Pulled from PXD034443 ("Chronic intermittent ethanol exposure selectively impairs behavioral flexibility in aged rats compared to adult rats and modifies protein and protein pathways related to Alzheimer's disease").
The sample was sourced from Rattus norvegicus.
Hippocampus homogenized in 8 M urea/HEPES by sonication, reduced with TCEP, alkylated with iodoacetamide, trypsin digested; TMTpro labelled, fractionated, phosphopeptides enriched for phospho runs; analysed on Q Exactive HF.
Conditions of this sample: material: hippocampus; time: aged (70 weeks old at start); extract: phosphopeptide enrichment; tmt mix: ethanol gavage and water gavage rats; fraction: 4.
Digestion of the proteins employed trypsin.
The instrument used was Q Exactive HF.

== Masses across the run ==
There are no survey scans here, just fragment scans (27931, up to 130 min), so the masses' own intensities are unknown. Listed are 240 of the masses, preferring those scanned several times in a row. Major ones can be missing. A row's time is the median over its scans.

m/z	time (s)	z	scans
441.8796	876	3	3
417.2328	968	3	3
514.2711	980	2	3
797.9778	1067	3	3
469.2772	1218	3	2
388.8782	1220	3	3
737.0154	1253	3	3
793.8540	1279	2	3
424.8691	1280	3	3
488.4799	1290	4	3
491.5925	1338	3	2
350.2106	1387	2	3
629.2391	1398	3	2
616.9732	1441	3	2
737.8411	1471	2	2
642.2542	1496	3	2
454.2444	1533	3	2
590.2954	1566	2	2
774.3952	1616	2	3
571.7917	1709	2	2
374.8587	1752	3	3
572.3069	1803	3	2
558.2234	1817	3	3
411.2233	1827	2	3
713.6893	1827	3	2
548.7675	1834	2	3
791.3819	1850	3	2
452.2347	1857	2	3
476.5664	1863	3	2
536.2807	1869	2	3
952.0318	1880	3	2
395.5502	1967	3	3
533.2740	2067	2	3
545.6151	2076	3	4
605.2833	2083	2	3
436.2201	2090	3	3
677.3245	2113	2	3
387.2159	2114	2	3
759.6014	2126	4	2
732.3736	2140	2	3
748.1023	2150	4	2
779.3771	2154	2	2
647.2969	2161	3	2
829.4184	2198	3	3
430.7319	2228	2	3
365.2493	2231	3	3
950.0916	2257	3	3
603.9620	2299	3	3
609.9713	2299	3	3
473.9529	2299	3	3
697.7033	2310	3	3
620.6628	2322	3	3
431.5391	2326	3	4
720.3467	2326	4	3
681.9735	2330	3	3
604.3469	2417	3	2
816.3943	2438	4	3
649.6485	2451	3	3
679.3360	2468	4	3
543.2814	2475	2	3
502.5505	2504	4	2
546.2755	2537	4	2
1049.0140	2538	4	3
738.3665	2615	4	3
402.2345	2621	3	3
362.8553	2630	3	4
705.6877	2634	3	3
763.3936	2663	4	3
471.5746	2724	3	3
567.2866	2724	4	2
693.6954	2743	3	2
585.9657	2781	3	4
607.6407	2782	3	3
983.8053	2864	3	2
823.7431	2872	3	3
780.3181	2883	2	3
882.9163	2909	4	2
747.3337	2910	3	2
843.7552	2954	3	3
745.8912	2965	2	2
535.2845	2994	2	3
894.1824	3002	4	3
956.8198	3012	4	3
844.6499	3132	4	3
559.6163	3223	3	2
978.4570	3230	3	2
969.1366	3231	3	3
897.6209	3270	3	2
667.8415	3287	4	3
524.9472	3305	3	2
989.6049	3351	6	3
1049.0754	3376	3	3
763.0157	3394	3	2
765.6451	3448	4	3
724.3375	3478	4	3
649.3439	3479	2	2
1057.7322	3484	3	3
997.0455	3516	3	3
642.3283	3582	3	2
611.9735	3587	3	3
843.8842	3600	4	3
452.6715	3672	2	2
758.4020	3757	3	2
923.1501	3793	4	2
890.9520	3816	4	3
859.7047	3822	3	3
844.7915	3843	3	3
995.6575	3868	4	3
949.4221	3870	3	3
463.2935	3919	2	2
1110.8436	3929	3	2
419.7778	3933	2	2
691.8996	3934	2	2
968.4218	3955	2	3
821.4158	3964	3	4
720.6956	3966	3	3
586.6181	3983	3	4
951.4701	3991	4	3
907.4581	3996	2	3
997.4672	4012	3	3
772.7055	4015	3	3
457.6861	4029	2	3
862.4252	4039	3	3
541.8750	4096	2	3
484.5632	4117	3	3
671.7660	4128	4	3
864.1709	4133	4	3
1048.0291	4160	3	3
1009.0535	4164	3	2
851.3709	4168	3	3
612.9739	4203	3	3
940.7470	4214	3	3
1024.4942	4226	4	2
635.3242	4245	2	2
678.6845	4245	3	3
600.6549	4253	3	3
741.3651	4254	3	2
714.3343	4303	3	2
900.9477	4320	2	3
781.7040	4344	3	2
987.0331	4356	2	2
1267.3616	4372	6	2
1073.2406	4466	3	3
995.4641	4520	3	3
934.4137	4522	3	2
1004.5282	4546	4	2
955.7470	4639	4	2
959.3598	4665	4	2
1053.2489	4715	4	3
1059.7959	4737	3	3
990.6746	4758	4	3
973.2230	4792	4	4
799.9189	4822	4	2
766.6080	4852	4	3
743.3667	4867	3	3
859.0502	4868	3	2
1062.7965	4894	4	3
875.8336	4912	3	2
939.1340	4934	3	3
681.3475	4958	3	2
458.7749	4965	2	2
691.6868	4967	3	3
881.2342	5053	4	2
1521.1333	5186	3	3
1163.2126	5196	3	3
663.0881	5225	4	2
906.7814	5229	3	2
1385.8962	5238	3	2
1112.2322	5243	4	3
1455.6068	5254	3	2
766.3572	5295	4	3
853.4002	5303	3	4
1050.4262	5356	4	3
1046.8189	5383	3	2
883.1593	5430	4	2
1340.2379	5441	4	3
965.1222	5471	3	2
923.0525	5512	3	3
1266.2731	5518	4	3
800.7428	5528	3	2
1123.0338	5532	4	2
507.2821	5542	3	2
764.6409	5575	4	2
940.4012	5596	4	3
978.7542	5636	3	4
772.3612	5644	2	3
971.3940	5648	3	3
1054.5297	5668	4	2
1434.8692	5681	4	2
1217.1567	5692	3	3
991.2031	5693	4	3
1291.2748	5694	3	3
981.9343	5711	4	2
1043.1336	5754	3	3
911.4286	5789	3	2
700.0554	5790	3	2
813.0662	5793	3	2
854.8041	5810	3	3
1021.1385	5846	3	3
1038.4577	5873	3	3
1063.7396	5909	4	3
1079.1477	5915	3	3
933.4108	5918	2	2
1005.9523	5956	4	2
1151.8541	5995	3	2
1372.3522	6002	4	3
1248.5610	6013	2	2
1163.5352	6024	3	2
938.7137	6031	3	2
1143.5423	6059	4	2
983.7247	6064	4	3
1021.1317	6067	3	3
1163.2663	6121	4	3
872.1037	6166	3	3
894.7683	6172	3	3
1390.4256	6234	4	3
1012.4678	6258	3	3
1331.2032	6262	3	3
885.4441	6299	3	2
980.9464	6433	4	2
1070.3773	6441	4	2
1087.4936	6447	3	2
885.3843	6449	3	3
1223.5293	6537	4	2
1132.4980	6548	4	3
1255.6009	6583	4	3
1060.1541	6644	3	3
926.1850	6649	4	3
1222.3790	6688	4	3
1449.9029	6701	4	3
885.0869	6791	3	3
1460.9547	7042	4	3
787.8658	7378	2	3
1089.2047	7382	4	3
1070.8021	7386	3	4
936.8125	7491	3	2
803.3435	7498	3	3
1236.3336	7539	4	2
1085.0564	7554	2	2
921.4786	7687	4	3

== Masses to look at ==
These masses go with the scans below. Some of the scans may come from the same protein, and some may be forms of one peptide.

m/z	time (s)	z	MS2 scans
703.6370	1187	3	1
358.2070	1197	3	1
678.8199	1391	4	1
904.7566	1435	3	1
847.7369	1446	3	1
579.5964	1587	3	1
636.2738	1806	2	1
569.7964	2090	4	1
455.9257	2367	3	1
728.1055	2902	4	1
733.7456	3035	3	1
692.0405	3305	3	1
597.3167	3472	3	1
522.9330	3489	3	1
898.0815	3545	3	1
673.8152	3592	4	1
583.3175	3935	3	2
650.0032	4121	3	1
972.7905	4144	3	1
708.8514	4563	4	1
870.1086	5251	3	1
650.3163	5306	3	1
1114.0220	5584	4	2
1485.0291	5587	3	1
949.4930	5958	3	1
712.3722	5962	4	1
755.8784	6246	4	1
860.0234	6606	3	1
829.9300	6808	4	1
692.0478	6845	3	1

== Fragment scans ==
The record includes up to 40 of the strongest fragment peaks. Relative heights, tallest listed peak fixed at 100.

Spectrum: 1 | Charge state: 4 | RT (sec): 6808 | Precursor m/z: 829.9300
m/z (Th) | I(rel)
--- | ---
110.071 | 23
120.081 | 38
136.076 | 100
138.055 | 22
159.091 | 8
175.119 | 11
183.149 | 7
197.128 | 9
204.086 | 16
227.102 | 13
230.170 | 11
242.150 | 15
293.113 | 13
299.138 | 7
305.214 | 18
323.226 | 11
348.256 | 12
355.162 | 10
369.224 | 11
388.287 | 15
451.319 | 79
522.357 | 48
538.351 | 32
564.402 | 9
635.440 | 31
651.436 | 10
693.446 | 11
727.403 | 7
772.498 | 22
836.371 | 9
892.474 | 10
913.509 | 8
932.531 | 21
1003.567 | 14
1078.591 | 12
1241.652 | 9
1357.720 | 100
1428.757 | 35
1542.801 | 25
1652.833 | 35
Fragment annotation:
  451.319 y1 +K[TMTpro]
  522.357 y2 +A
  635.440 y3 +L
  772.498 y4 +H
  932.531 y5 +C[Carbamidomethyl]
  1003.567 y6 +A
  1357.720 y9 +PEQ
  1428.757 y10 +A
  1542.801 y11 +N
  892.474 y13^2+ +IQ
  1078.591 b10
  1241.652 b11 +Y
  1652.833 y12-H2O
  913.509 b9-H2O
  227.102 internal PE
  242.150 internal IQ
  293.113 internal YE
  355.162 internal PEQ
  110.071 immonium H
  120.081 immonium F
  136.076 immonium Y
  305.214 cleaved tag
Top candidate: LGLALNYSVFYYEIQNAPEQAC[Carbamidomethyl]HLAK[TMTpro], probability 90%
Protein: 14-3-3 protein gamma (Ywhag, P61983)

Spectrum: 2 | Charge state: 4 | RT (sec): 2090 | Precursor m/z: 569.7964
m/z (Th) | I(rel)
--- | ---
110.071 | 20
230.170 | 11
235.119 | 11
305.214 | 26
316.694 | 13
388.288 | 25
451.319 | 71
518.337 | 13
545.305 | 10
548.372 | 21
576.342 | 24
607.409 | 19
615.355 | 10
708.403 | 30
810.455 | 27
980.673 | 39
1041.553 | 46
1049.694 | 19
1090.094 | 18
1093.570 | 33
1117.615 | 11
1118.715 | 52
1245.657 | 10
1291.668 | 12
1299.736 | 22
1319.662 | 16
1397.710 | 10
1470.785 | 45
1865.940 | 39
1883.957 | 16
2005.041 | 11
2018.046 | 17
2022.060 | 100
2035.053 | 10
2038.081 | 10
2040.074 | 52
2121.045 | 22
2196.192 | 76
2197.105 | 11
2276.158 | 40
Fragment annotation:
  451.319 y1 +K[TMTpro]
  708.403 y3 +PC[Carbamidomethyl]
  518.337 b2 +[TMTpro]-GR
  316.694 b3^2+ +N
  1117.615 b7
  1245.657 b8 +Q
  615.355 b3-NH3
  1470.785 b10-H3PO4
  545.305 precursor-H3PO4^4+
  2276.158 precursor
  305.214 cleaved tag
Top candidate: [TMTpro]-GRNPPQYQRS[Phospho]PC[Carbamidomethyl]K[TMTpro], probability 85%
Protein: Leucine rich repeat containing 7 (Lrrc7, A0A8I6G9P9)

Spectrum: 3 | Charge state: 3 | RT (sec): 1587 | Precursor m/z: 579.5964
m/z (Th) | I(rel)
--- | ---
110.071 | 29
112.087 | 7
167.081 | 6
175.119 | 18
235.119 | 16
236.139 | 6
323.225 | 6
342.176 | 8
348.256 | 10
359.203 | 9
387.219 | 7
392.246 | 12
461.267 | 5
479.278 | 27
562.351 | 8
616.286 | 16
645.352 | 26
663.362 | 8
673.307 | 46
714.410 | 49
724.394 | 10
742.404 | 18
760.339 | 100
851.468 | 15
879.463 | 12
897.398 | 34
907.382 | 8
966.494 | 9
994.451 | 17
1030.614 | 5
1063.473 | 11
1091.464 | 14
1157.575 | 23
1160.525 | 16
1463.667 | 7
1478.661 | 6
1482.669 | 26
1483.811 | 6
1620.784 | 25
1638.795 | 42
Fragment annotation:
  175.119 y1 +R
  359.203 y3 +PS
  616.286 y5 +PC[Carbamidomethyl]
  673.307 y6 +G
  760.339 y7 +S
  897.398 y8 +H
  994.451 y9 +P
  392.246 b1 +[TMTpro]-S
  479.278 b2 +S
  342.176 y3-NH3
  1063.473 y10-H3PO4
  1160.525 y11-H3PO4
  461.267 b2-H2O
  645.352 b4-H3PO4
  742.404 b5-H3PO4
  879.463 b6-H3PO4
  966.494 b7-H3PO4
  235.119 internal PH
  110.071 immonium H
  112.087 immonium R-NH3
Top candidate: [TMTpro]-SSPS[Phospho]PHSGPC[Carbamidomethyl]PSR, probability 99%
Protein: Proline-rich protein 5 (Prr5, Q5FVG6)

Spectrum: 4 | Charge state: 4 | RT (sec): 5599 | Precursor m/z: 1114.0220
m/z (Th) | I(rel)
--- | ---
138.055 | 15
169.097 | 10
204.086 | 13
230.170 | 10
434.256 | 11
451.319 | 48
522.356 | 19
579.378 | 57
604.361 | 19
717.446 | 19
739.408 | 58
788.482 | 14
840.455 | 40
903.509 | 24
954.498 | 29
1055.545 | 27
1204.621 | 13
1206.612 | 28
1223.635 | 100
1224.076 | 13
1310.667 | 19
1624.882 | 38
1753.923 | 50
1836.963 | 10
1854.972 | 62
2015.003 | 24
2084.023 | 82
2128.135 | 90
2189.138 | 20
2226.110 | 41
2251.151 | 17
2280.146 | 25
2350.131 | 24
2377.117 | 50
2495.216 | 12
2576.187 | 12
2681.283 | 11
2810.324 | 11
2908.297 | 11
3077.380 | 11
Fragment annotation:
  451.319 y1 +K[TMTpro]
  522.356 y2 +A
  579.378 y3 +G
  739.408 y4 +C[Carbamidomethyl]
  840.455 y5 +T
  954.498 y6 +N
  1055.545 y7 +T
  1223.635 y9 +PA
  1310.667 y10 +S
  434.256 b1 +[TMTpro]-E
  604.361 b3 +GI
  717.446 b4 +L
  788.482 b5 +A
  903.509 b6 +D
  1624.882 b9 +C[Carbamidomethyl]EK[TMTpro]
  1753.923 b10 +E
  1854.972 b11 +T
  2015.003 b12 +C[Carbamidomethyl]
  1206.612 y9-NH3
  1836.963 b11-H2O
  2084.023 b13-H3PO4
  2280.146 b15-H3PO4
  1224.076 b16-H2O^2+
  2576.187 b17-H2O
  169.097 internal PA
Top candidate: [TMTpro]-EGILADC[Carbamidomethyl]EK[TMTpro]ETC[Carbamidomethyl]S[Phospho]PVSEGEEFSSPATNTC[Carbamidomethyl]GAK[TMTpro], probability 70%; [TMTpro]-EGILADC[Carbamidomethyl]EK[TMTpro]ETC[Carbamidomethyl]SPVS[Phospho]EGEEFSSPATNTC[Carbamidomethyl]GAK[TMTpro], probability 15%; [TMTpro]-EGILADC[Carbamidomethyl]EK[TMTpro]ETC[Carbamidomethyl]SPVSEGEEFS[Phospho]SPATNTC[Carbamidomethyl]GAK[TMTpro], probability 10%; [TMTpro]-EGILADC[Carbamidomethyl]EK[TMTpro]ETC[Carbamidomethyl]SPVSEGEEFSS[Phospho]PATNTC[Carbamidomethyl]GAK[TMTpro], probability 5%
The peaks do not settle the modification site.
Protein: Solute carrier family 7, member 14 (Slc7a14, D3ZSU3)

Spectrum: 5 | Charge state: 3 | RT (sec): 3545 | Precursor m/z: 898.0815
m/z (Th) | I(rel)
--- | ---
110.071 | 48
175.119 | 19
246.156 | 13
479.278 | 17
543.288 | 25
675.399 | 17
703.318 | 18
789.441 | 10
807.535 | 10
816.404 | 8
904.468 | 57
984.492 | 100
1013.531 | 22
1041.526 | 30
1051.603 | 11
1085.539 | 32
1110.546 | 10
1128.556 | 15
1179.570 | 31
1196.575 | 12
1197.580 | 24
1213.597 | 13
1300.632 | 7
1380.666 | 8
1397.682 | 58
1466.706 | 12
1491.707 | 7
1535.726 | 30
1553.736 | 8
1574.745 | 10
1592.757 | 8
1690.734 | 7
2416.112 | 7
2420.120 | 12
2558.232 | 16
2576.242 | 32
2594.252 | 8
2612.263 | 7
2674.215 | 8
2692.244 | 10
Fragment annotation:
  175.119 y1 +R
  246.156 y2 +A
  543.288 y5 +PAE
  703.318 y6 +C[Carbamidomethyl]
  816.404 y7 +L
  984.492 y9 +PA
  1085.539 y10 +T
  1213.597 y11 +Q
  1300.632 y12 +S
  1397.682 y13 +P
  479.278 b2 +[TMTpro]-SS
  675.399 b4 +PV
  789.441 b5 +N
  904.468 b6 +N[Deamidated]
  1041.526 b7 +H
  1196.575 y11-NH3
  1380.666 y13-NH3
  1466.706 y14-H2O
  1553.736 y15-H3PO4
  1110.546 b8-H3PO4
  1197.580 b9-H3PO4
  1690.734 b13-H2O
  1013.531 a7
  2692.244 precursor
  110.071 immonium H
Top candidate: [TMTpro]-SSPVNN[Deamidated]HS[Phospho]SPSQTPALC[Carbamidomethyl]PAEAR, probability 90%
Protein: Centrosomal protein 170 (Cep170, A0A0G2K315)

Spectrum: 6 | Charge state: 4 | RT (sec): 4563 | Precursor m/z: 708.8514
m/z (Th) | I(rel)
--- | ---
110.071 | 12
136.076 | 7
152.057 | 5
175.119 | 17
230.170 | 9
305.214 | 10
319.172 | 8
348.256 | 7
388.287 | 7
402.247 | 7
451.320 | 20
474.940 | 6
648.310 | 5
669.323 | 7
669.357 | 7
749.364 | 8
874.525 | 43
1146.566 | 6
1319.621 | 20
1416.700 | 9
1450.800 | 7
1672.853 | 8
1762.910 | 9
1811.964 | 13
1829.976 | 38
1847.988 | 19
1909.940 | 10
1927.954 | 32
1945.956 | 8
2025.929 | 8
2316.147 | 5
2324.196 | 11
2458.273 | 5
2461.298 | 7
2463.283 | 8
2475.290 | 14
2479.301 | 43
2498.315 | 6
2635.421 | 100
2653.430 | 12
Fragment annotation:
  175.119 y1 +R
  402.247 y6^2+
  874.525 y7 +A
  749.364 b4
  669.357 b7-H3PO4^2+
  1450.800 b8-H3PO4
  348.256 a1
  1416.700 precursor^2+
  136.076 immonium Y
  305.214 cleaved tag
Top candidate: [TMTpro]-AEEDS[Phospho]K[TMTpro]SIQS[Phospho]DAPVYLRR, probability 45%; [TMTpro]-AEEDSK[TMTpro]S[Phospho]IQS[Phospho]DAPVYLRR, probability 40%
The peaks do not settle the modification site.
Protein: Centrosomal protein 170 (Cep170, A0A0G2K315)

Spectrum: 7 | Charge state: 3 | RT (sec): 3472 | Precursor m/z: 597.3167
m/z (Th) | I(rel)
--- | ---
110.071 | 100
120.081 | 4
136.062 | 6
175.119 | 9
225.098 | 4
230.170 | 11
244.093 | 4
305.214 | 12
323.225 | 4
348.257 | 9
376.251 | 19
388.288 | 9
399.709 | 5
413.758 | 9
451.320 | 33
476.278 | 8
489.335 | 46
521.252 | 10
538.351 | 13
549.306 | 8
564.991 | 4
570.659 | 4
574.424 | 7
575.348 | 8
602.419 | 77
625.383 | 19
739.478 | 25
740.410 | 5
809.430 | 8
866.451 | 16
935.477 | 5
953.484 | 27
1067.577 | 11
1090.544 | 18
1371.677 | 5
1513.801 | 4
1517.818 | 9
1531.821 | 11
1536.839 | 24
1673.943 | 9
Fragment annotation:
  451.320 y1 +K[TMTpro]
  538.351 y2 +S
  625.383 y3 +S
  740.410 y4 +N[Deamidated]
  376.251 b1 +[TMTpro]-A
  489.335 b2 +L
  602.419 b3 +L
  739.478 b4 +H
  413.758 b5^2+ +S
  809.430 y5-H3PO4
  866.451 y6-H3PO4
  953.484 y7-H3PO4
  1090.544 y8-H3PO4
  1067.577 b8-H3PO4
  348.257 a1
  574.424 a3
  225.098 internal HS
  110.071 immonium H
  305.214 cleaved tag
Top candidate: [TMTpro]-ALLHSGS[Phospho]N[Deamidated]SSK[TMTpro], probability 85%
Protein: Centrosomal protein 170 (Cep170, A0A0G2K315)

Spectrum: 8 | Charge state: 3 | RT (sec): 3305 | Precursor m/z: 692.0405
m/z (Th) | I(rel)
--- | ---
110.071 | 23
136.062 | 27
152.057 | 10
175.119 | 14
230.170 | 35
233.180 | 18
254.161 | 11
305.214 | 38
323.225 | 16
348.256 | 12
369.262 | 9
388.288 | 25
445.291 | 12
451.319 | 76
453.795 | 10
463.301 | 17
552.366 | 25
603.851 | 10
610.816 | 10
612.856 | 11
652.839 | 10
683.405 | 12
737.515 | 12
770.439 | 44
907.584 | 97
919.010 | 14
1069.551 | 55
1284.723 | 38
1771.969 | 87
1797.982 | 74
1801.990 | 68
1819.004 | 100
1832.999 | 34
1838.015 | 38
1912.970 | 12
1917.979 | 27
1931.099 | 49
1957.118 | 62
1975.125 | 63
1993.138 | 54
Fragment annotation:
  451.319 y1 +K[TMTpro]
  552.366 y2 +T
  683.405 y3 +M
  770.439 y4 +S
  1069.551 y7 +PSD
  737.515 b1 +[TMTpro]-K[TMTpro]
  369.262 b1^2+
  652.839 b6^2+
  907.584 b3-H3PO4
  603.851 b6-H3PO4^2+
  305.214 cleaved tag
Top candidate: [TMTpro]-K[TMTpro]TS[Phospho]PSDSMTK[TMTpro], probability 80%; [TMTpro]-K[TMTpro]TSPS[Phospho]DSMTK[TMTpro], probability 15%
The peaks do not settle the modification site.
Protein: Rab3 GTPase-activating protein catalytic subunit (Rab3gap1, F1LP59)

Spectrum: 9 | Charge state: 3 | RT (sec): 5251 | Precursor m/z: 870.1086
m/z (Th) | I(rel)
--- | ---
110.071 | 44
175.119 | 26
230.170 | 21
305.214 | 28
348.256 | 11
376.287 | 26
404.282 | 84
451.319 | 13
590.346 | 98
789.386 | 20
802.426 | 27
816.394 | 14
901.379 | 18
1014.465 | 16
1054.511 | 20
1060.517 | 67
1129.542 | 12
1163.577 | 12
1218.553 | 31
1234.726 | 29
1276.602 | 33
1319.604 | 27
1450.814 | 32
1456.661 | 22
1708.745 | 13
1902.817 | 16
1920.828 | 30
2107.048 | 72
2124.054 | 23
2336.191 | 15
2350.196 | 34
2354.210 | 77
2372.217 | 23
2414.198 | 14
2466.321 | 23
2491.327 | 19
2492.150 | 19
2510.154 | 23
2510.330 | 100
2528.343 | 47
Fragment annotation:
  175.119 y1 +R
  816.394 y8
  1060.517 y10 +PF
  404.282 b1 +[TMTpro]-V
  1234.726 b6
  1129.542 y11-H3PO4
  1276.602 y12-H3PO4
  2107.048 y17-H3PO4
  1450.814 b8-H3PO4
  376.287 a1
  305.214 cleaved tag
Top candidate: [TMTpro]-VPEK[TMTpro]GDFS[Phospho]PFGNTQGPSR, probability 90%
Protein: Rab3 GTPase-activating protein non-catalytic subunit (Rab3gap2, Q5U1Z0)

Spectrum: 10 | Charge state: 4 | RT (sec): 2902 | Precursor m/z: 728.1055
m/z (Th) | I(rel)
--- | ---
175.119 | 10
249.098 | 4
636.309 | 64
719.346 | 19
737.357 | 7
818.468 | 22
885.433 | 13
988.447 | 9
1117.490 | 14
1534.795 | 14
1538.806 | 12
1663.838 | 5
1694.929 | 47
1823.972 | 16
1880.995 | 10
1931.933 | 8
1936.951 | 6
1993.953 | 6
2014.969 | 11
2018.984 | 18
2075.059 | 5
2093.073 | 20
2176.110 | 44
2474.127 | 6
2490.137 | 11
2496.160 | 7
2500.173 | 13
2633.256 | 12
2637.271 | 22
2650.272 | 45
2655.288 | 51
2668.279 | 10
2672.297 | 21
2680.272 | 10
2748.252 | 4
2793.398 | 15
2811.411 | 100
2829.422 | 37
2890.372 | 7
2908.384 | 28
Fragment annotation:
  175.119 y1 +R
  636.309 y5
  818.468 b4
  1694.929 b9
  1823.972 b10 +E
  1880.995 b11 +G
  2093.073 b13 +PD
  719.346 y6-H3PO4
  988.447 y9-H3PO4
  1117.490 y10-H3PO4
  1993.953 y15-H3PO4
  2075.059 b13-H2O
  2176.110 b14-H3PO4
Top candidate: [TMTpro]-LREDNNK[TMTpro]TDEGPDT[Phospho]PSYNR, probability 90%
Protein: Centrosomal protein 170 (Cep170, A0A0G2K315)

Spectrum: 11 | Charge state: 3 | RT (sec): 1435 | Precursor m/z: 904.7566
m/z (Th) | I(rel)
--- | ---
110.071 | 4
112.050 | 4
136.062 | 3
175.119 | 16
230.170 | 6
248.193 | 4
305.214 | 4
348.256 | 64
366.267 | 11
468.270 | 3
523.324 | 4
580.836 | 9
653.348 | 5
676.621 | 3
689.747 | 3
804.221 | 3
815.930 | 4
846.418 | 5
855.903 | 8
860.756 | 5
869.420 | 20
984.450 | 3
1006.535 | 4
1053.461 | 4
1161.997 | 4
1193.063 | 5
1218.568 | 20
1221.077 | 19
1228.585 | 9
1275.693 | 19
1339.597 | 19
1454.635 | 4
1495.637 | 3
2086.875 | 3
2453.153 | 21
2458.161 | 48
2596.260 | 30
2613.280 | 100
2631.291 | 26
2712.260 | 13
Fragment annotation:
  175.119 y1 +R
  468.270 y4 +GVH
  653.348 y6 +NA
  869.420 y8 +SE
  984.450 y9 +D
  523.324 b4^2+
  580.836 b5^2+ +D
  1275.693 b6 +D
  1339.597 y13-H3PO4
  1454.635 y14-H3PO4
  815.930 b10-H3PO4^2+
  855.903 b10-H2O^2+
  2712.260 precursor
  110.071 immonium H
  305.214 cleaved tag
Top candidate: [TMTpro]-GNK[TMTpro]HDDGTQS[Phospho]DSENAGVHR, probability 85%; [TMTpro]-GNK[TMTpro]HDDGT[Phospho]QSDSENAGVHR, probability 15%
The peaks do not settle the modification site.
Protein: Centrosomal protein 170 (Cep170, A0A0G2K315)

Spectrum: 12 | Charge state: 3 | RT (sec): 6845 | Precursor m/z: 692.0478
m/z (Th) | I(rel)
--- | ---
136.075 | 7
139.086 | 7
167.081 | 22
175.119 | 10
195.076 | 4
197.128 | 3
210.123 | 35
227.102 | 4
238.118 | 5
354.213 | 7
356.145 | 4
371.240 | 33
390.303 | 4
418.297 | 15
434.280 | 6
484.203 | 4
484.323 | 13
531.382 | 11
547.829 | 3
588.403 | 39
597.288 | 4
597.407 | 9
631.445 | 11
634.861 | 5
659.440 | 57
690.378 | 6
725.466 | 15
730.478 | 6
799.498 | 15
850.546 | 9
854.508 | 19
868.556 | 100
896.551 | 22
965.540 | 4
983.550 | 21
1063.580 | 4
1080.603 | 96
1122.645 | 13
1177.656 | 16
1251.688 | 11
Fragment annotation:
  175.119 y1 +R
  371.240 y3 +PV
  484.323 y4 +L
  597.407 y5 +L
  725.466 y6 +Q
  854.508 y7 +E
  983.550 y8 +E
  1080.603 y9 +P
  1177.656 y10 +P
  418.297 b1 +[TMTpro]-L
  531.382 b2 +L
  588.403 b3 +G
  659.440 b4 +A
  730.478 b5 +A
  354.213 y3-NH3
  965.540 y8-H2O
  1063.580 y9-NH3
  799.498 b6-H3PO4
  896.551 b7-H3PO4
  1122.645 b9-H3PO4
  1251.688 b10-H3PO4
  390.303 a1
  631.445 a4
  197.128 internal PV
  227.102 internal PE
  356.145 internal PEE
  484.203 internal PEEQ
  597.288 internal PEEQL
Top candidate: [TMTpro]-LLGAAS[Phospho]PPEEQLLPVR, probability 99%
Protein: Farnesyl diphosphate synthase (Rusc1, A0A8I5Y687)

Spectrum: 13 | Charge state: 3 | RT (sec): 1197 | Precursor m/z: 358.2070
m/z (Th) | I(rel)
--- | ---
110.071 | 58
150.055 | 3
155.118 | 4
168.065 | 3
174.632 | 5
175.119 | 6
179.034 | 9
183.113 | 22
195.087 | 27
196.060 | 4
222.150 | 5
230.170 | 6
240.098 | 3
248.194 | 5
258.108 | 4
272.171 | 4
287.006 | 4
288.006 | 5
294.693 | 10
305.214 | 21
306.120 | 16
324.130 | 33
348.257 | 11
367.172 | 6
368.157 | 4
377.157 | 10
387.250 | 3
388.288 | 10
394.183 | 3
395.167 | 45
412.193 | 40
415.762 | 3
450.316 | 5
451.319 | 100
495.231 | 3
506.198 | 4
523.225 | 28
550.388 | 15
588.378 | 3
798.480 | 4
Fragment annotation:
  451.319 y1 +K[TMTpro]
  550.388 y2 +V
  195.087 b2 +HG
  324.130 b3 +E
  395.167 b4 +A
  523.225 b5 +Q
  306.120 b3-H2O
  377.157 b4-H2O
  506.198 b5-NH3
  367.172 a4
  495.231 a5
  240.098 internal GEA-H2O
  258.108 internal GEA
  110.071 immonium H
  305.214 cleaved tag
Top candidate: HGEAQVK[TMTpro], probability 99%
Protein: Phosphoglycerate mutase 1 (Pgam1, P25113)

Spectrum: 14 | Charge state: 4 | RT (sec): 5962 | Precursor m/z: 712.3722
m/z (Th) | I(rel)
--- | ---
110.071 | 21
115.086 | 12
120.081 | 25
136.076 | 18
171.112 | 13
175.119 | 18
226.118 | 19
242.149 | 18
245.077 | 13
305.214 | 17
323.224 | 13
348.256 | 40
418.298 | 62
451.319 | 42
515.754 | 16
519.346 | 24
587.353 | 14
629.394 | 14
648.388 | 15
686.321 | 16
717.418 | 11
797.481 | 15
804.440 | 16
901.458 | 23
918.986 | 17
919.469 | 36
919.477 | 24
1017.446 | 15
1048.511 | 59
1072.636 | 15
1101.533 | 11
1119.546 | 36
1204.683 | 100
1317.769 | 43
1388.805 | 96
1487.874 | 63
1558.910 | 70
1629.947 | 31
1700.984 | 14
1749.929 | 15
Fragment annotation:
  175.119 y1 +R
  1204.683 y7
  1317.769 y8 +L
  1388.805 y9 +A
  1487.874 y10 +V
  1558.910 y11 +A
  1629.947 y12 +A
  1700.984 y13 +A
  418.298 b1 +[TMTpro]-L
  519.346 b2 +T
  648.388 b3 +E
  1017.446 b6 +S[Phospho]SD
  804.440 b5-H3PO4
  919.469 b6-H3PO4
  1048.511 b7-H3PO4
  1119.546 b8-H3PO4
  171.112 internal AV
  242.149 internal AAV
  245.077 internal DE
  305.214 cleaved tag
Top candidate: [TMTpro]-LTES[Phospho]SDEAAAVALPEEELK[TMTpro]R, probability 60%; [TMTpro]-LTESS[Phospho]DEAAAVALPEEELK[TMTpro]R, probability 35%
The peaks do not settle the modification site.
Protein: Rab3 GTPase-activating protein catalytic subunit (Rab3gap1, F1LP59)

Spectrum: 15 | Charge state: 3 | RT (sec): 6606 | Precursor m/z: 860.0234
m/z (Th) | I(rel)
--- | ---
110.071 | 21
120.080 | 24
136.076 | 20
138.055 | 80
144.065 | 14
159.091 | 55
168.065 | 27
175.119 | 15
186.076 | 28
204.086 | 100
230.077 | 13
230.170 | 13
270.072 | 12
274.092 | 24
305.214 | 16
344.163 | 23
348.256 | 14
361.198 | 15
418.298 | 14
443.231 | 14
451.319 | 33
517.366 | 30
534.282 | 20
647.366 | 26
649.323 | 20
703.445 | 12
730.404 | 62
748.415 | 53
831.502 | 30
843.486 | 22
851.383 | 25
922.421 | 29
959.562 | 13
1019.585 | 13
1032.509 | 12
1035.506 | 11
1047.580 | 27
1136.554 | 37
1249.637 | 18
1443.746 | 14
Fragment annotation:
  534.282 b2 +[TMTpro]-DN
  647.366 b3 +L
  748.415 b4 +T
  1047.580 b6 +LW
  230.077 y2-NH3
  730.404 b4-H2O
  843.486 b5-H2O
  1019.585 a6
  159.091 immonium W
  305.214 cleaved tag
Top candidate: [TMTpro]-DNLTLWTS[Phospho]DQQDDDGGEGNN, probability 35%; [TMTpro]-DNLTLWT[Phospho]SDQQDDDGGEGNN, probability 20%
The peaks do not settle the modification site.
Protein: 14-3-3 protein gamma (Ywhag, P61983), if the peptide is right

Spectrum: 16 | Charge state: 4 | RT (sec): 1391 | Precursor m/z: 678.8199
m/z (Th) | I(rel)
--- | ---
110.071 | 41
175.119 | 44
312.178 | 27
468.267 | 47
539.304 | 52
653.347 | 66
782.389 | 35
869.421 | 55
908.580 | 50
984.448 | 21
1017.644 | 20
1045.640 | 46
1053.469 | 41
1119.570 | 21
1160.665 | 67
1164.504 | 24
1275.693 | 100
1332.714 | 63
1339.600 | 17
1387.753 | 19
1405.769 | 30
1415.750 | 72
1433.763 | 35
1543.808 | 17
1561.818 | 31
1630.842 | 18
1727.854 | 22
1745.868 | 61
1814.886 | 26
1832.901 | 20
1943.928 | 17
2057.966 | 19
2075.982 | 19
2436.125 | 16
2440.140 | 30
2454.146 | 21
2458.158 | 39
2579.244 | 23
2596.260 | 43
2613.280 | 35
Same neutral mass as scan 11, at another charge. Recurring here: scan 11's b6, y1, y4, y6, y8 and y9.
Fragment annotation:
  175.119 y1 +R
  312.178 y2 +H
  468.267 y4 +GV
  539.304 y5 +A
  653.347 y6 +N
  782.389 y7 +E
  869.421 y8 +S
  984.448 y9 +D
  908.580 b3 +[TMTpro]-GNK[TMTpro]
  1045.640 b4 +H
  1160.665 b5 +D
  1275.693 b6 +D
  1332.714 b7 +G
  1433.763 b8 +T
  1561.818 b9 +Q
  1053.469 y10-H3PO4
  1339.600 y13-H3PO4
  1415.750 b8-H2O
  1543.808 b9-H2O
  1630.842 b10-H3PO4
  1745.868 b11-H3PO4
  1832.901 b12-H3PO4
  2075.982 b14-H3PO4
  1017.644 a4
  1405.769 a8
  110.071 immonium H
Top candidate: [TMTpro]-GNK[TMTpro]HDDGTQS[Phospho]DSENAGVHR, probability 98%
Protein: Centrosomal protein 170 (Cep170, A0A0G2K315)

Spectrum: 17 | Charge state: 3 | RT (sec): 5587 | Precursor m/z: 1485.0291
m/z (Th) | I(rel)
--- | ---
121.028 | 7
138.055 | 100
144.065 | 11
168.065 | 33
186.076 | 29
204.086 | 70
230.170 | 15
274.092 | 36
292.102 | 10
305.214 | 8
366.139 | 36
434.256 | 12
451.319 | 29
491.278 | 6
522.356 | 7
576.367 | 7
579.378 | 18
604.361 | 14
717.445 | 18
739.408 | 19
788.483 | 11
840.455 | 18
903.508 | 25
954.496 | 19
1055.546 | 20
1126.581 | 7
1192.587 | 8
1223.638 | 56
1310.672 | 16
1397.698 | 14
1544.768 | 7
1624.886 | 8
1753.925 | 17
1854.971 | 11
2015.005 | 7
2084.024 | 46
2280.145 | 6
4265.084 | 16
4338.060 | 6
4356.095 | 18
Fragment annotation:
  451.319 y1 +K[TMTpro]
  522.356 y2 +A
  579.378 y3 +G
  739.408 y4 +C[Carbamidomethyl]
  840.455 y5 +T
  954.496 y6 +N
  1055.546 y7 +T
  1126.581 y8 +A
  1223.638 y9 +P
  1310.672 y10 +S
  1397.698 y11 +S
  1544.768 y12 +F
  434.256 b1 +[TMTpro]-E
  491.278 b2 +G
  604.361 b3 +I
  717.445 b4 +L
  788.483 b5 +A
  903.508 b6 +D
  1192.587 b8 +C[Carbamidomethyl]E
  1624.886 b9 +K[TMTpro]
  1753.925 b10 +E
  1854.971 b11 +T
  2015.005 b12 +C[Carbamidomethyl]
  2084.024 b13-H3PO4
  2280.145 b15-H3PO4
  576.367 a3
  305.214 cleaved tag
Top candidate: [TMTpro]-EGILADC[Carbamidomethyl]EK[TMTpro]ETC[Carbamidomethyl]S[Phospho]PVSEGEEFSSPATNTC[Carbamidomethyl]GAK[TMTpro], probability 90%; [TMTpro]-EGILADC[Carbamidomethyl]EK[TMTpro]ETC[Carbamidomethyl]SPVS[Phospho]EGEEFSSPATNTC[Carbamidomethyl]GAK[TMTpro], probability 10%
The peaks do not settle the modification site.
Protein: Solute carrier family 7, member 14 (Slc7a14, D3ZSU3)

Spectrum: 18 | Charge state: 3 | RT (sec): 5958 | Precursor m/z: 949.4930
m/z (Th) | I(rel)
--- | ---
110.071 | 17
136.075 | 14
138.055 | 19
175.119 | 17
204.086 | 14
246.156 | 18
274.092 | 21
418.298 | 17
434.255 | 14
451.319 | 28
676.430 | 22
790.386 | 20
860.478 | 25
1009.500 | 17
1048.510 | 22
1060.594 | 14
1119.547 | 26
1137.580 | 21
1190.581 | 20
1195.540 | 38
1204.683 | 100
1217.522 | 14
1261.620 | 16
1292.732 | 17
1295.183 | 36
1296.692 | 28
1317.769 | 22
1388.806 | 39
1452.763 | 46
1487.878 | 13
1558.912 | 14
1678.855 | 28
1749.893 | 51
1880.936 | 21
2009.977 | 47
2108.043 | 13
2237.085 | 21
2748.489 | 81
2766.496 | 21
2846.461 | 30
Fragment annotation:
  175.119 y1 +R
  1204.683 y7
  1317.769 y8 +L
  1388.806 y9 +A
  1487.878 y10 +V
  1558.912 y11 +A
  418.298 b1 +[TMTpro]-L
  1217.522 b8
  1048.510 b7-H3PO4
  1119.547 b8-H3PO4
  1190.581 b9-H3PO4
  1261.620 b10-H3PO4
  2846.461 precursor
Top candidate: [TMTpro]-LTESS[Phospho]DEAAAVALPEEELK[TMTpro]R, probability 35%; [TMTpro]-LTES[Phospho]SDEAAAVALPEEELK[TMTpro]R, probability 30%; [TMTpro]-LT[Phospho]ESSDEAAAVALPEEELK[TMTpro]R, probability 25%
The peaks do not settle the modification site.
Protein: Rab3 GTPase-activating protein catalytic subunit (Rab3gap1, F1LP59)

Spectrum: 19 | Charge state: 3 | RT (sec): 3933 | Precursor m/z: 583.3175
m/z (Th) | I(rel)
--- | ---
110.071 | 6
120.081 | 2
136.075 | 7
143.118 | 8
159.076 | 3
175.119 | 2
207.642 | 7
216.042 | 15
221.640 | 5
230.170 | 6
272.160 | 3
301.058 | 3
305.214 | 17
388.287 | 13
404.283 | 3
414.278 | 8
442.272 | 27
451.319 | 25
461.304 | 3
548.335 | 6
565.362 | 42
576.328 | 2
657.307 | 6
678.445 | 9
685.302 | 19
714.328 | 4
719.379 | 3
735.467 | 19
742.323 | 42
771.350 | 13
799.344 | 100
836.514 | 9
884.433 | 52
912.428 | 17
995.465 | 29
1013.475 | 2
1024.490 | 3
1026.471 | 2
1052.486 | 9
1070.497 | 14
Fragment annotation:
  451.319 y1 +K[TMTpro]
  565.362 y2 +N
  678.445 y3 +L
  735.467 y4 +G
  836.514 y5 +T
  442.272 b1 +[TMTpro]-H
  221.640 b1^2+
  685.302 b2 +Y[Phospho]
  742.323 b3 +G
  799.344 b4 +G
  912.428 b5 +L
  1013.475 b6 +T
  1070.497 b7 +G
  548.335 y2-NH3
  995.465 b6-H2O
  1052.486 b7-H2O
  414.278 a1
  657.307 a2
  714.328 a3
  771.350 a4
  884.433 a5
  159.076 internal TG
  272.160 internal GLT
  301.058 internal Y[Phospho]G
  110.071 immonium H
  136.075 immonium Y
  216.042 immonium Y(ph)
  305.214 cleaved tag
Top candidate: [TMTpro]-HY[Phospho]GGLTGLNK[TMTpro], probability 99%
Protein: Phosphoglycerate mutase 1 (Pgam1, P25113) (or a close relative)

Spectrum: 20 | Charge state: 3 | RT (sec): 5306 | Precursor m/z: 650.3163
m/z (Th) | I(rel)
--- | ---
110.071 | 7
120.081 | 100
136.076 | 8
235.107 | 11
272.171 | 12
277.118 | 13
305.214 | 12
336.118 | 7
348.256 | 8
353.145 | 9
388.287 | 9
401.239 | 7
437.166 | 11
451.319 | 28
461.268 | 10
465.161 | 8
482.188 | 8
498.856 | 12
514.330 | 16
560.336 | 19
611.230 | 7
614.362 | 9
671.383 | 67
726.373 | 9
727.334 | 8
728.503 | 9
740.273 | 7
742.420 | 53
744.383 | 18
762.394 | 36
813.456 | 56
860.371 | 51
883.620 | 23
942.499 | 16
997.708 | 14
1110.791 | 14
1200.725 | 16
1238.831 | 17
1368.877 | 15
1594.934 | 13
Fragment annotation:
  401.239 y4
  614.362 y6 +GR
  671.383 y7 +G
  742.420 y8 +A
  813.456 y9 +A
  942.499 y10 +E
  860.371 b5
  461.268 b2-H3PO4
  560.336 b3-H3PO4
  727.334 b4-H2O
  762.394 b5-H3PO4
  277.118 internal FE
  120.081 immonium F
  305.214 cleaved tag
Top candidate: [TMTpro]-SS[Phospho]VSDFEAAGGRPSVV, probability 55%; [TMTpro]-S[Phospho]SVSDFEAAGGRPSVV, probability 45%
The peaks do not settle the modification site.
Protein: Proline-rich protein 5 (Prr5, Q5FVG6)

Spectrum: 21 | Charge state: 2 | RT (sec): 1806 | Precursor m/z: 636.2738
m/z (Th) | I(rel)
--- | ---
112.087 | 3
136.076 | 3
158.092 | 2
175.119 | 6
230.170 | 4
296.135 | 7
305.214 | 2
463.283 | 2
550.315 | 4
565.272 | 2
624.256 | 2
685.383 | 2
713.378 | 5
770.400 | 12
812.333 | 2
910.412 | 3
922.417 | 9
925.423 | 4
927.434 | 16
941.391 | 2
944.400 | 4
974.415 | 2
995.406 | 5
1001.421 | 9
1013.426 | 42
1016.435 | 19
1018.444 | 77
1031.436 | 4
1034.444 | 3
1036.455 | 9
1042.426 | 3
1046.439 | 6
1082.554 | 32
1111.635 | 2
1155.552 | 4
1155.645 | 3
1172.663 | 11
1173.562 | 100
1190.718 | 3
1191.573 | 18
Fragment annotation:
  175.119 y1 +R
  463.283 b2 +[TMTpro]-GT
  550.315 b3 +S
  713.378 b4 +Y
  770.400 b5 +G
  158.092 y1-NH3
  624.256 y5-H3PO4
  812.333 y7-H3PO4
  685.383 a4
  112.087 immonium R-NH3
  136.076 immonium Y
  305.214 cleaved tag
Top candidate: [TMTpro]-GTSYGC[Carbamidomethyl]S[Phospho]R, probability 90%
Protein: Serine/arginine-rich splicing factor 9 (Srsf9, Q5PPI1)

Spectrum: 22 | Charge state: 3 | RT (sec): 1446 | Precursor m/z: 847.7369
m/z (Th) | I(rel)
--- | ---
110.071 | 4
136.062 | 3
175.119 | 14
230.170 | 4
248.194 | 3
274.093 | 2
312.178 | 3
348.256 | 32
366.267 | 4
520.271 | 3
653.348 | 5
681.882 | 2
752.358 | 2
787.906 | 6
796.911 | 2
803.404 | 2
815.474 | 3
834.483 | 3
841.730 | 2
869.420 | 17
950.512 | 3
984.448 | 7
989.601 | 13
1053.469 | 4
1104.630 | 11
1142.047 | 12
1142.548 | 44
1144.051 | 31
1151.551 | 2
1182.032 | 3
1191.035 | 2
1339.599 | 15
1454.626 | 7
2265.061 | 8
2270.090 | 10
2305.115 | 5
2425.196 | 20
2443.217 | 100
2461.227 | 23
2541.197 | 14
Against scan 11, the neutral mass is about 171.06 Da lighter. Recurring here: that scan's y1, y6, y8 and y9. Moved by the same mass: scan 11's b6 to 1104.630 (b4 here).
Fragment annotation:
  175.119 y1 +R
  312.178 y2 +H
  653.348 y6
  869.420 y8 +SE
  984.448 y9 +D
  989.601 b3 +[TMTpro]-K[TMTpro]HD
  1104.630 b4 +D
  1053.469 y10-H3PO4
  1339.599 y13-H3PO4
  1454.626 y14-H3PO4
  787.906 b9-H3PO4^2+
  841.730 precursor-H2O^3+
  2541.197 precursor
  110.071 immonium H
Top candidate: [TMTpro]-K[TMTpro]HDDGTQS[Phospho]DSENAGVHR, probability 90%; [TMTpro]-K[TMTpro]HDDGT[Phospho]QSDSENAGVHR, probability 5%
The peaks do not settle the modification site.
Protein: Centrosomal protein 170 (Cep170, A0A0G2K315)

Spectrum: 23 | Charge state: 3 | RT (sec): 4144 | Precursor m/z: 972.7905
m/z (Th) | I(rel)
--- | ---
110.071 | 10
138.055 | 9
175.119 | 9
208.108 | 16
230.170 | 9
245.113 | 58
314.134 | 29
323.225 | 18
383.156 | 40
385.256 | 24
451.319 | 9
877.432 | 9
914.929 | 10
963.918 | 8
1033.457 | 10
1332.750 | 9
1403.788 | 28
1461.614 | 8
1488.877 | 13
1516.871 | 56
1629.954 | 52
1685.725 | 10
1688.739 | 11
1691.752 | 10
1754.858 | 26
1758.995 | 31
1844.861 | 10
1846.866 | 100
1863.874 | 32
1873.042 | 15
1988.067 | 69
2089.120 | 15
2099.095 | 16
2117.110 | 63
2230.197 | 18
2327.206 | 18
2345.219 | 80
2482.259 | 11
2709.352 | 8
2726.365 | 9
Fragment annotation:
  245.113 y2 +PE
  1332.750 b6
  1403.788 b7 +A
  1516.871 b8 +L
  1629.954 b9 +I
  1758.995 b10 +E
  1873.042 b11 +N
  1988.067 b12 +D
  2117.110 b13 +E
  2230.197 b14 +L
  2345.219 b15 +D
  314.134 y3-H3PO4
  2099.095 b13-H2O
  2327.206 b15-H2O
  1488.877 a8
  2089.120 a13
  110.071 immonium H
Top candidate: [TMTpro]-HK[TMTpro]QNSEALIENDELDC[Carbamidomethyl]S[Phospho]PE, probability 99%
Protein: Solute carrier family 7, member 14 (Slc7a14, D3ZSU3)

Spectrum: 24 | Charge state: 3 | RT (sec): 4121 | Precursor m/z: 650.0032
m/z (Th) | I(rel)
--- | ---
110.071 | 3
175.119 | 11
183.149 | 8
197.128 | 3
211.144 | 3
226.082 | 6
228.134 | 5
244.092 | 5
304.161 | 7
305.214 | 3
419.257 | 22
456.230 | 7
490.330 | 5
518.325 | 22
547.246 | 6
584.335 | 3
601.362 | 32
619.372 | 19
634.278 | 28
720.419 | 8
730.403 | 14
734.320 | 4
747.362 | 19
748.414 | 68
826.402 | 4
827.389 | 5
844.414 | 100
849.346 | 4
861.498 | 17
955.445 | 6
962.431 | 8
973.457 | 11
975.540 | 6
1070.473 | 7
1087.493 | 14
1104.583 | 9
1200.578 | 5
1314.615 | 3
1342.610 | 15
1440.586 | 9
Fragment annotation:
  175.119 y1 +R
  304.161 y2 +E
  547.246 y4 +NE
  634.278 y5 +S
  747.362 y6 +L
  844.414 y7 +P
  973.457 y8 +E
  1087.493 y9 +N
  1200.578 y10 +L
  419.257 b1 +[TMTpro]-N
  518.325 b2 +V
  619.372 b3 +T
  748.414 b4 +E
  861.498 b5 +L
  975.540 b6 +N
  1104.583 b7 +E
  826.402 y7-H2O
  827.389 y7-NH3
  955.445 y8-H2O
  1070.473 y9-NH3
  601.362 b3-H2O
  730.403 b4-H2O
  490.330 a2
  720.419 a4
  183.149 internal PL-CO
  211.144 internal PL
  226.082 internal NE-H2O
  228.134 internal LN
  244.092 internal NE
  305.214 cleaved tag
Top candidate: [TMTpro]-NVTELNEPLSNEER, probability 99%
Protein: 14-3-3 protein gamma (Ywhag, P61983)

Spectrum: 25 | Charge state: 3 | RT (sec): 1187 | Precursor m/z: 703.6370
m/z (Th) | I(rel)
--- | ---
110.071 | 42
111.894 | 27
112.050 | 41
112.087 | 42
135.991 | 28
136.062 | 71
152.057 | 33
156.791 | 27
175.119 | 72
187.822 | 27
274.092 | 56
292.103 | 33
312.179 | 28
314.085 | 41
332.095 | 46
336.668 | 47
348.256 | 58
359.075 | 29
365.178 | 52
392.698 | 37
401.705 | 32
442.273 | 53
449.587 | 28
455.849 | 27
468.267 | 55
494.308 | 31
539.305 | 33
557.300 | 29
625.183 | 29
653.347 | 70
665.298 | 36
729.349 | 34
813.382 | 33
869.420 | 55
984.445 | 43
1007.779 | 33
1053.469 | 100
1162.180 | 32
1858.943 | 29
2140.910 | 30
Compared with scan 22, the neutral mass is about 432.30 Da lighter. Shared peaks include scan 22's y1, y2, y6, y8 and y9. Shifted by that mass: that scan's b3 to 557.300 (b2 here).
Fragment annotation:
  175.119 y1 +R
  312.179 y2 +H
  468.267 y4 +GV
  539.305 y5 +A
  653.347 y6 +N
  869.420 y8 +SE
  984.445 y9 +D
  442.273 b1 +[TMTpro]-H
  557.300 b2 +D
  336.668 b3^2+ +D
  729.349 b4 +G
  365.178 b4^2+
  1053.469 y10-H3PO4
  110.071 immonium H
  112.087 immonium R-NH3
Top candidate: [TMTpro]-HDDGTQS[Phospho]DSENAGVHR, probability 98%
Protein: Centrosomal protein 170 (Cep170, A0A0G2K315)

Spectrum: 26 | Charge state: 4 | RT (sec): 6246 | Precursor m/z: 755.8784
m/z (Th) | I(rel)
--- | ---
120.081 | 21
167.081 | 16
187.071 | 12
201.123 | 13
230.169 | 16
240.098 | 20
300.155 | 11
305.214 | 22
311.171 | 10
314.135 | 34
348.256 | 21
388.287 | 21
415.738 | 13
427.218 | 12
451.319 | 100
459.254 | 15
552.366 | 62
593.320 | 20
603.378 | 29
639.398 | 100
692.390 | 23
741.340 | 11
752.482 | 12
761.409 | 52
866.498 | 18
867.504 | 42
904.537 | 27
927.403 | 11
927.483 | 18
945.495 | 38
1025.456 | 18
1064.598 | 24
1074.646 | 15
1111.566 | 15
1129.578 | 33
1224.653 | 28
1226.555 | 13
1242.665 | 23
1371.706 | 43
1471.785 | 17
Fragment annotation:
  451.319 y1 +K[TMTpro]
  552.366 y2 +T
  639.398 y3 +S
  752.482 y4 +I
  867.504 y5 +D
  593.320 b3 +[TMTpro]-SNS
  692.390 b4 +V
  761.409 b5-H3PO4
  945.495 b7-H3PO4
  1025.456 b7-H2O
  1129.578 b9-H3PO4
  1242.665 b10-H3PO4
  1371.706 b11-H3PO4
  187.071 internal AD
  201.123 internal SL
  300.155 internal DAL
  427.218 internal PSLE
  305.214 cleaved tag
Top candidate: [TMTpro]-SNSVS[Phospho]PSPSLEQADADALDISTK[TMTpro], probability 95%
Protein: Pleckstrin homology domain-containing family D member 1 (Plekhd1, B1WBU8)

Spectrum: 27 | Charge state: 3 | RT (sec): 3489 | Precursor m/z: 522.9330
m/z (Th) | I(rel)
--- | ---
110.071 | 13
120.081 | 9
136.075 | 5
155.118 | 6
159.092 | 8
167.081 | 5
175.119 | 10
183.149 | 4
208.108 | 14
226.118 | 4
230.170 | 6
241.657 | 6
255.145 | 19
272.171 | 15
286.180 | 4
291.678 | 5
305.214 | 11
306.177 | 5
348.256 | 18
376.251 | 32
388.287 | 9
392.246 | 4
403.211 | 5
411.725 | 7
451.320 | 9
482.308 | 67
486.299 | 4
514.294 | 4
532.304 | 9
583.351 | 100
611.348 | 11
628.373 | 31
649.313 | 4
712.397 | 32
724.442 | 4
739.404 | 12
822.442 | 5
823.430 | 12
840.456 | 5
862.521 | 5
Fragment annotation:
  175.119 y1 +R
  272.171 y2 +P
  482.308 y4 +PL
  241.657 y4^2+
  611.348 y5 +E
  306.177 y5^2+
  712.397 y6 +T
  840.456 y7 +Q
  376.251 b1 +[TMTpro]-A
  255.145 y2-NH3
  822.442 y7-H2O
  823.430 y7-NH3
  411.725 y7-H2O^2+
  532.304 b3-H3PO4
  348.256 a1
  226.118 internal PQ
  305.214 cleaved tag
Top candidate: [TMTpro]-ASS[Phospho]PQTEPLPR, probability 70%; [TMTpro]-AS[Phospho]SPQTEPLPR, probability 30%
The peaks do not settle the modification site.
Protein: Rab3 GTPase-activating protein non-catalytic subunit (Rab3gap2, Q5U1Z0)

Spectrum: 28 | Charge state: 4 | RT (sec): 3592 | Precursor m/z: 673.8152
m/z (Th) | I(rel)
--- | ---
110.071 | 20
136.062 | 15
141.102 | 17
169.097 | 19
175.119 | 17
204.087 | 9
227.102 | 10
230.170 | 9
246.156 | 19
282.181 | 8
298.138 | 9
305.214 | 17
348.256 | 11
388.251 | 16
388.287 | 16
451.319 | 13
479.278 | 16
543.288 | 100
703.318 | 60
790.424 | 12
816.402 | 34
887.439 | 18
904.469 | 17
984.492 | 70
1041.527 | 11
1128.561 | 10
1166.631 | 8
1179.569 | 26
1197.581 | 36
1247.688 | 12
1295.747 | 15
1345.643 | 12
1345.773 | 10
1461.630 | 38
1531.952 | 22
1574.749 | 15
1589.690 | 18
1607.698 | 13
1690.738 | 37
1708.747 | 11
Same neutral mass as scan 5, at another charge. A modification may sit on another residue here, which would move the fragments between the two sites. Shared peaks include scan 5's b6, b7, y1, y2, y5, y6, y7 and y9.
Fragment annotation:
  175.119 y1 +R
  246.156 y2 +A
  543.288 y5 +PAE
  703.318 y6 +C[Carbamidomethyl]
  816.402 y7 +L
  887.439 y8 +A
  984.492 y9 +P
  479.278 b2 +[TMTpro]-SS
  790.424 b5 +PVN[Deamidated]
  904.469 b6 +N
  1041.527 b7 +H
  1607.698 b12
  1708.747 b13 +T
  1197.581 b9-H3PO4
  1461.630 b11-H2O
  1589.690 b12-H2O
  1690.738 b13-H2O
  141.102 internal PA-CO
  169.097 internal PA
  282.181 internal PAL
  298.138 internal PAE
  110.071 immonium H
  305.214 cleaved tag
Top candidate: [TMTpro]-SSPVN[Deamidated]NHS[Phospho]SPSQTPALC[Carbamidomethyl]PAEAR, probability 85%
Protein: Centrosomal protein 170 (Cep170, A0A0G2K315)

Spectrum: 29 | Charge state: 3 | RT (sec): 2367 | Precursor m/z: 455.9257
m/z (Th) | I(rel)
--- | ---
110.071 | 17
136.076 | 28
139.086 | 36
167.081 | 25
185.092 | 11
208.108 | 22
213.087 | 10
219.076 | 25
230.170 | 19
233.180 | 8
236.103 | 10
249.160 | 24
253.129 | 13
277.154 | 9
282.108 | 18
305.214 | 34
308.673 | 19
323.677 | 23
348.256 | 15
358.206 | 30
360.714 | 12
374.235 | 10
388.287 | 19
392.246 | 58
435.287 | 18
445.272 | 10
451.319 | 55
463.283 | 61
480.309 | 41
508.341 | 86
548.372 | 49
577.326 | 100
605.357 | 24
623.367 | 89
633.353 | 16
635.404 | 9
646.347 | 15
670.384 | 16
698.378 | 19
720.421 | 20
Fragment annotation:
  451.319 y1 +K[TMTpro]
  508.341 y2 +G
  623.367 y3 +D
  720.421 y4 +P
  360.714 y4^2+
  392.246 b1 +[TMTpro]-S
  463.283 b2 +A
  577.326 b3 +N
  646.347 b4 +S[Dehydrated]
  605.357 y3-H2O
  445.272 b2-H2O
  435.287 a2
  139.086 internal S[Dehydrated]P-CO
  167.081 internal S[Dehydrated]P
  185.092 internal PD-CO
  213.087 internal PD
  282.108 internal S[Dehydrated]PD
  305.214 cleaved tag
Top candidate: [TMTpro]-SANS[Dehydrated]PDGK[TMTpro], probability 90%
Protein: Elongation factor 2 (Eef2, P05197)

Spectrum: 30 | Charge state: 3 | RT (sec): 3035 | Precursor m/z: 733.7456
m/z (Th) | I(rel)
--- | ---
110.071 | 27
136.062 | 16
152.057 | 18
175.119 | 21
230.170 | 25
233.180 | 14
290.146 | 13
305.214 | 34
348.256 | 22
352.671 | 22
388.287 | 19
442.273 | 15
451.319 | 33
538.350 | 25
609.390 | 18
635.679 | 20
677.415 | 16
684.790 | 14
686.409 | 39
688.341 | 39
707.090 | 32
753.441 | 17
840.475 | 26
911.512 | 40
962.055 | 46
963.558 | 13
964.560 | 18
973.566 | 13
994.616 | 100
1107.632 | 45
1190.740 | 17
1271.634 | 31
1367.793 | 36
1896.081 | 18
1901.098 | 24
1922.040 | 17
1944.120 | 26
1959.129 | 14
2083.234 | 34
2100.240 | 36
Fragment annotation:
  451.319 y1 +K[TMTpro]
  538.350 y2 +S
  609.390 y3 +A
  753.441 y5 +GS
  840.475 y6 +S
  911.512 y7 +A
  1107.632 y9 +PV
  688.341 y11^2+ +TS[Phospho]
  994.616 b4-H3PO4
  1190.740 b6-H3PO4
  305.214 cleaved tag
Top candidate: [TMTpro]-SK[TMTpro]TS[Phospho]PVASGSASK[TMTpro], probability 80%; [TMTpro]-S[Phospho]K[TMTpro]TSPVASGSASK[TMTpro], probability 15%; [TMTpro]-SK[TMTpro]T[Phospho]SPVASGSASK[TMTpro], probability 5%
The peaks do not settle the modification site.
Protein: Centrosomal protein 170 (Cep170, A0A0G2K315)

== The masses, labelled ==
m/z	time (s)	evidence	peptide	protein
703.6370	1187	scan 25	[TMTpro]-HDDGTQS[Phospho]DSENAGVHR	Cep170
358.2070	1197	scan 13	HGEAQVK[TMTpro]	Pgam1
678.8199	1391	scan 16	[TMTpro]-GNK[TMTpro]HDDGTQS[Phospho]DSENAGVHR	Cep170
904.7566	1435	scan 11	[TMTpro]-GNK[TMTpro]HDDGTQS[Phospho]DSENAGVHR (site uncertain)	Cep170
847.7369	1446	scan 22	[TMTpro]-K[TMTpro]HDDGTQS[Phospho]DSENAGVHR (site uncertain)	Cep170
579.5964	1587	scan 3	[TMTpro]-SSPS[Phospho]PHSGPC[Carbamidomethyl]PSR	Prr5
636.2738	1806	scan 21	[TMTpro]-GTSYGC[Carbamidomethyl]S[Phospho]R	Srsf9
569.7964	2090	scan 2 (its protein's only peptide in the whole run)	[TMTpro]-GRNPPQYQRS[Phospho]PC[Carbamidomethyl]K[TMTpro]	Lrrc7 (rests on one peptide)
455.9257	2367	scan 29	[TMTpro]-SANS[Dehydrated]PDGK[TMTpro]	Eef2
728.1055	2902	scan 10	[TMTpro]-LREDNNK[TMTpro]TDEGPDT[Phospho]PSYNR	Cep170
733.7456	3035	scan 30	[TMTpro]-SK[TMTpro]TS[Phospho]PVASGSASK[TMTpro] (site uncertain)	Cep170
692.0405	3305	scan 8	[TMTpro]-K[TMTpro]TS[Phospho]PSDSMTK[TMTpro] (site uncertain)	Rab3gap1
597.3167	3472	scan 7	[TMTpro]-ALLHSGS[Phospho]N[Deamidated]SSK[TMTpro]	Cep170
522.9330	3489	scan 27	[TMTpro]-ASS[Phospho]PQTEPLPR (site uncertain)	Rab3gap2
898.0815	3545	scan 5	[TMTpro]-SSPVNN[Deamidated]HS[Phospho]SPSQTPALC[Carbamidomethyl]PAEAR	Cep170
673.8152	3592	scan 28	[TMTpro]-SSPVN[Deamidated]NHS[Phospho]SPSQTPALC[Carbamidomethyl]PAEAR	Cep170
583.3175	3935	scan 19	[TMTpro]-HY[Phospho]GGLTGLNK[TMTpro]	Pgam1 (or a close relative)
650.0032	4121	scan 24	[TMTpro]-NVTELNEPLSNEER	Ywhag
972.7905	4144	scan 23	[TMTpro]-HK[TMTpro]QNSEALIENDELDC[Carbamidomethyl]S[Phospho]PE	Slc7a14
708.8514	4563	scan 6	[TMTpro]-AEEDS[Phospho]K[TMTpro]SIQS[Phospho]DAPVYLRR (site uncertain)	Cep170
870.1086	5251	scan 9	[TMTpro]-VPEK[TMTpro]GDFS[Phospho]PFGNTQGPSR	Rab3gap2
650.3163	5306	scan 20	[TMTpro]-SS[Phospho]VSDFEAAGGRPSVV (site uncertain)	Prr5
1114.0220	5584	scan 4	[TMTpro]-EGILADC[Carbamidomethyl]EK[TMTpro]ETC[Carbamidomethyl]S[Phospho]PVSEGEEFSSPATNTC[Carbamidomethyl]GAK[TMTpro] (site uncertain)	Slc7a14
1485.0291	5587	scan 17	[TMTpro]-EGILADC[Carbamidomethyl]EK[TMTpro]ETC[Carbamidomethyl]S[Phospho]PVSEGEEFSSPATNTC[Carbamidomethyl]GAK[TMTpro] (site uncertain)	Slc7a14
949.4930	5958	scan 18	[TMTpro]-LTESS[Phospho]DEAAAVALPEEELK[TMTpro]R (site uncertain)	Rab3gap1
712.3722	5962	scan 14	[TMTpro]-LTES[Phospho]SDEAAAVALPEEELK[TMTpro]R (site uncertain)	Rab3gap1
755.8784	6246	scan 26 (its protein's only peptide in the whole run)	[TMTpro]-SNSVS[Phospho]PSPSLEQADADALDISTK[TMTpro]	Plekhd1 (rests on one peptide)
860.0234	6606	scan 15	[TMTpro]-DNLTLWTS[Phospho]DQQDDDGGEGNN (only a guess)	Ywhag, if the peptide is right
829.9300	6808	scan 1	LGLALNYSVFYYEIQNAPEQAC[Carbamidomethyl]HLAK[TMTpro]	Ywhag
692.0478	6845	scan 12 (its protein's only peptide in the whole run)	[TMTpro]-LLGAAS[Phospho]PPEEQLLPVR	Rusc1 (rests on one peptide)

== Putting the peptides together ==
- Scans 1 and 24: 2 peptides of 14-3-3 protein gamma (Ywhag, P61983). These scans cover residues 29-42 and 173-198 of its 247 residues. Scan 15 may belong here too.
- Scans 3 and 20: 2 peptides of Proline-rich protein 5 (Prr5, Q5FVG6). These scans cover residues 310-322 and 372-387 of its 387 residues.
- Scans 4, 17 and 23: 2 peptides of Solute carrier family 7, member 14 (Slc7a14, D3ZSU3). These scans cover residues 453-484 and 753-771 of its 771 residues.
- Scans 5, 6, 7, 10, 11, 16, 22, 25, 28 and 30: 8 peptides of Centrosomal protein 170 (Cep170, A0A0G2K315). These scans cover residues 349-366, 369-387, 773-783, 961-979, 1128-1140 and 1583-1604 of its 1650 residues.
- Scans 8, 14 and 18: 2 peptides of Rab3 GTPase-activating protein catalytic subunit (Rab3gap1, F1LP59). These scans cover residues 560-569 and 930-949 of its 1014 residues.
- Scans 9 and 27: 2 peptides of Rab3 GTPase-activating protein non-catalytic subunit (Rab3gap2, Q5U1Z0). These scans cover residues 441-458 and 912-922 of its 1386 residues.
- Scans 13 and 19: 2 peptides of Phosphoglycerate mutase 1 (Pgam1, P25113). These scans cover residues 91-100 and 107-113 of its 254 residues. 1 of the peptides could also come from a close relative.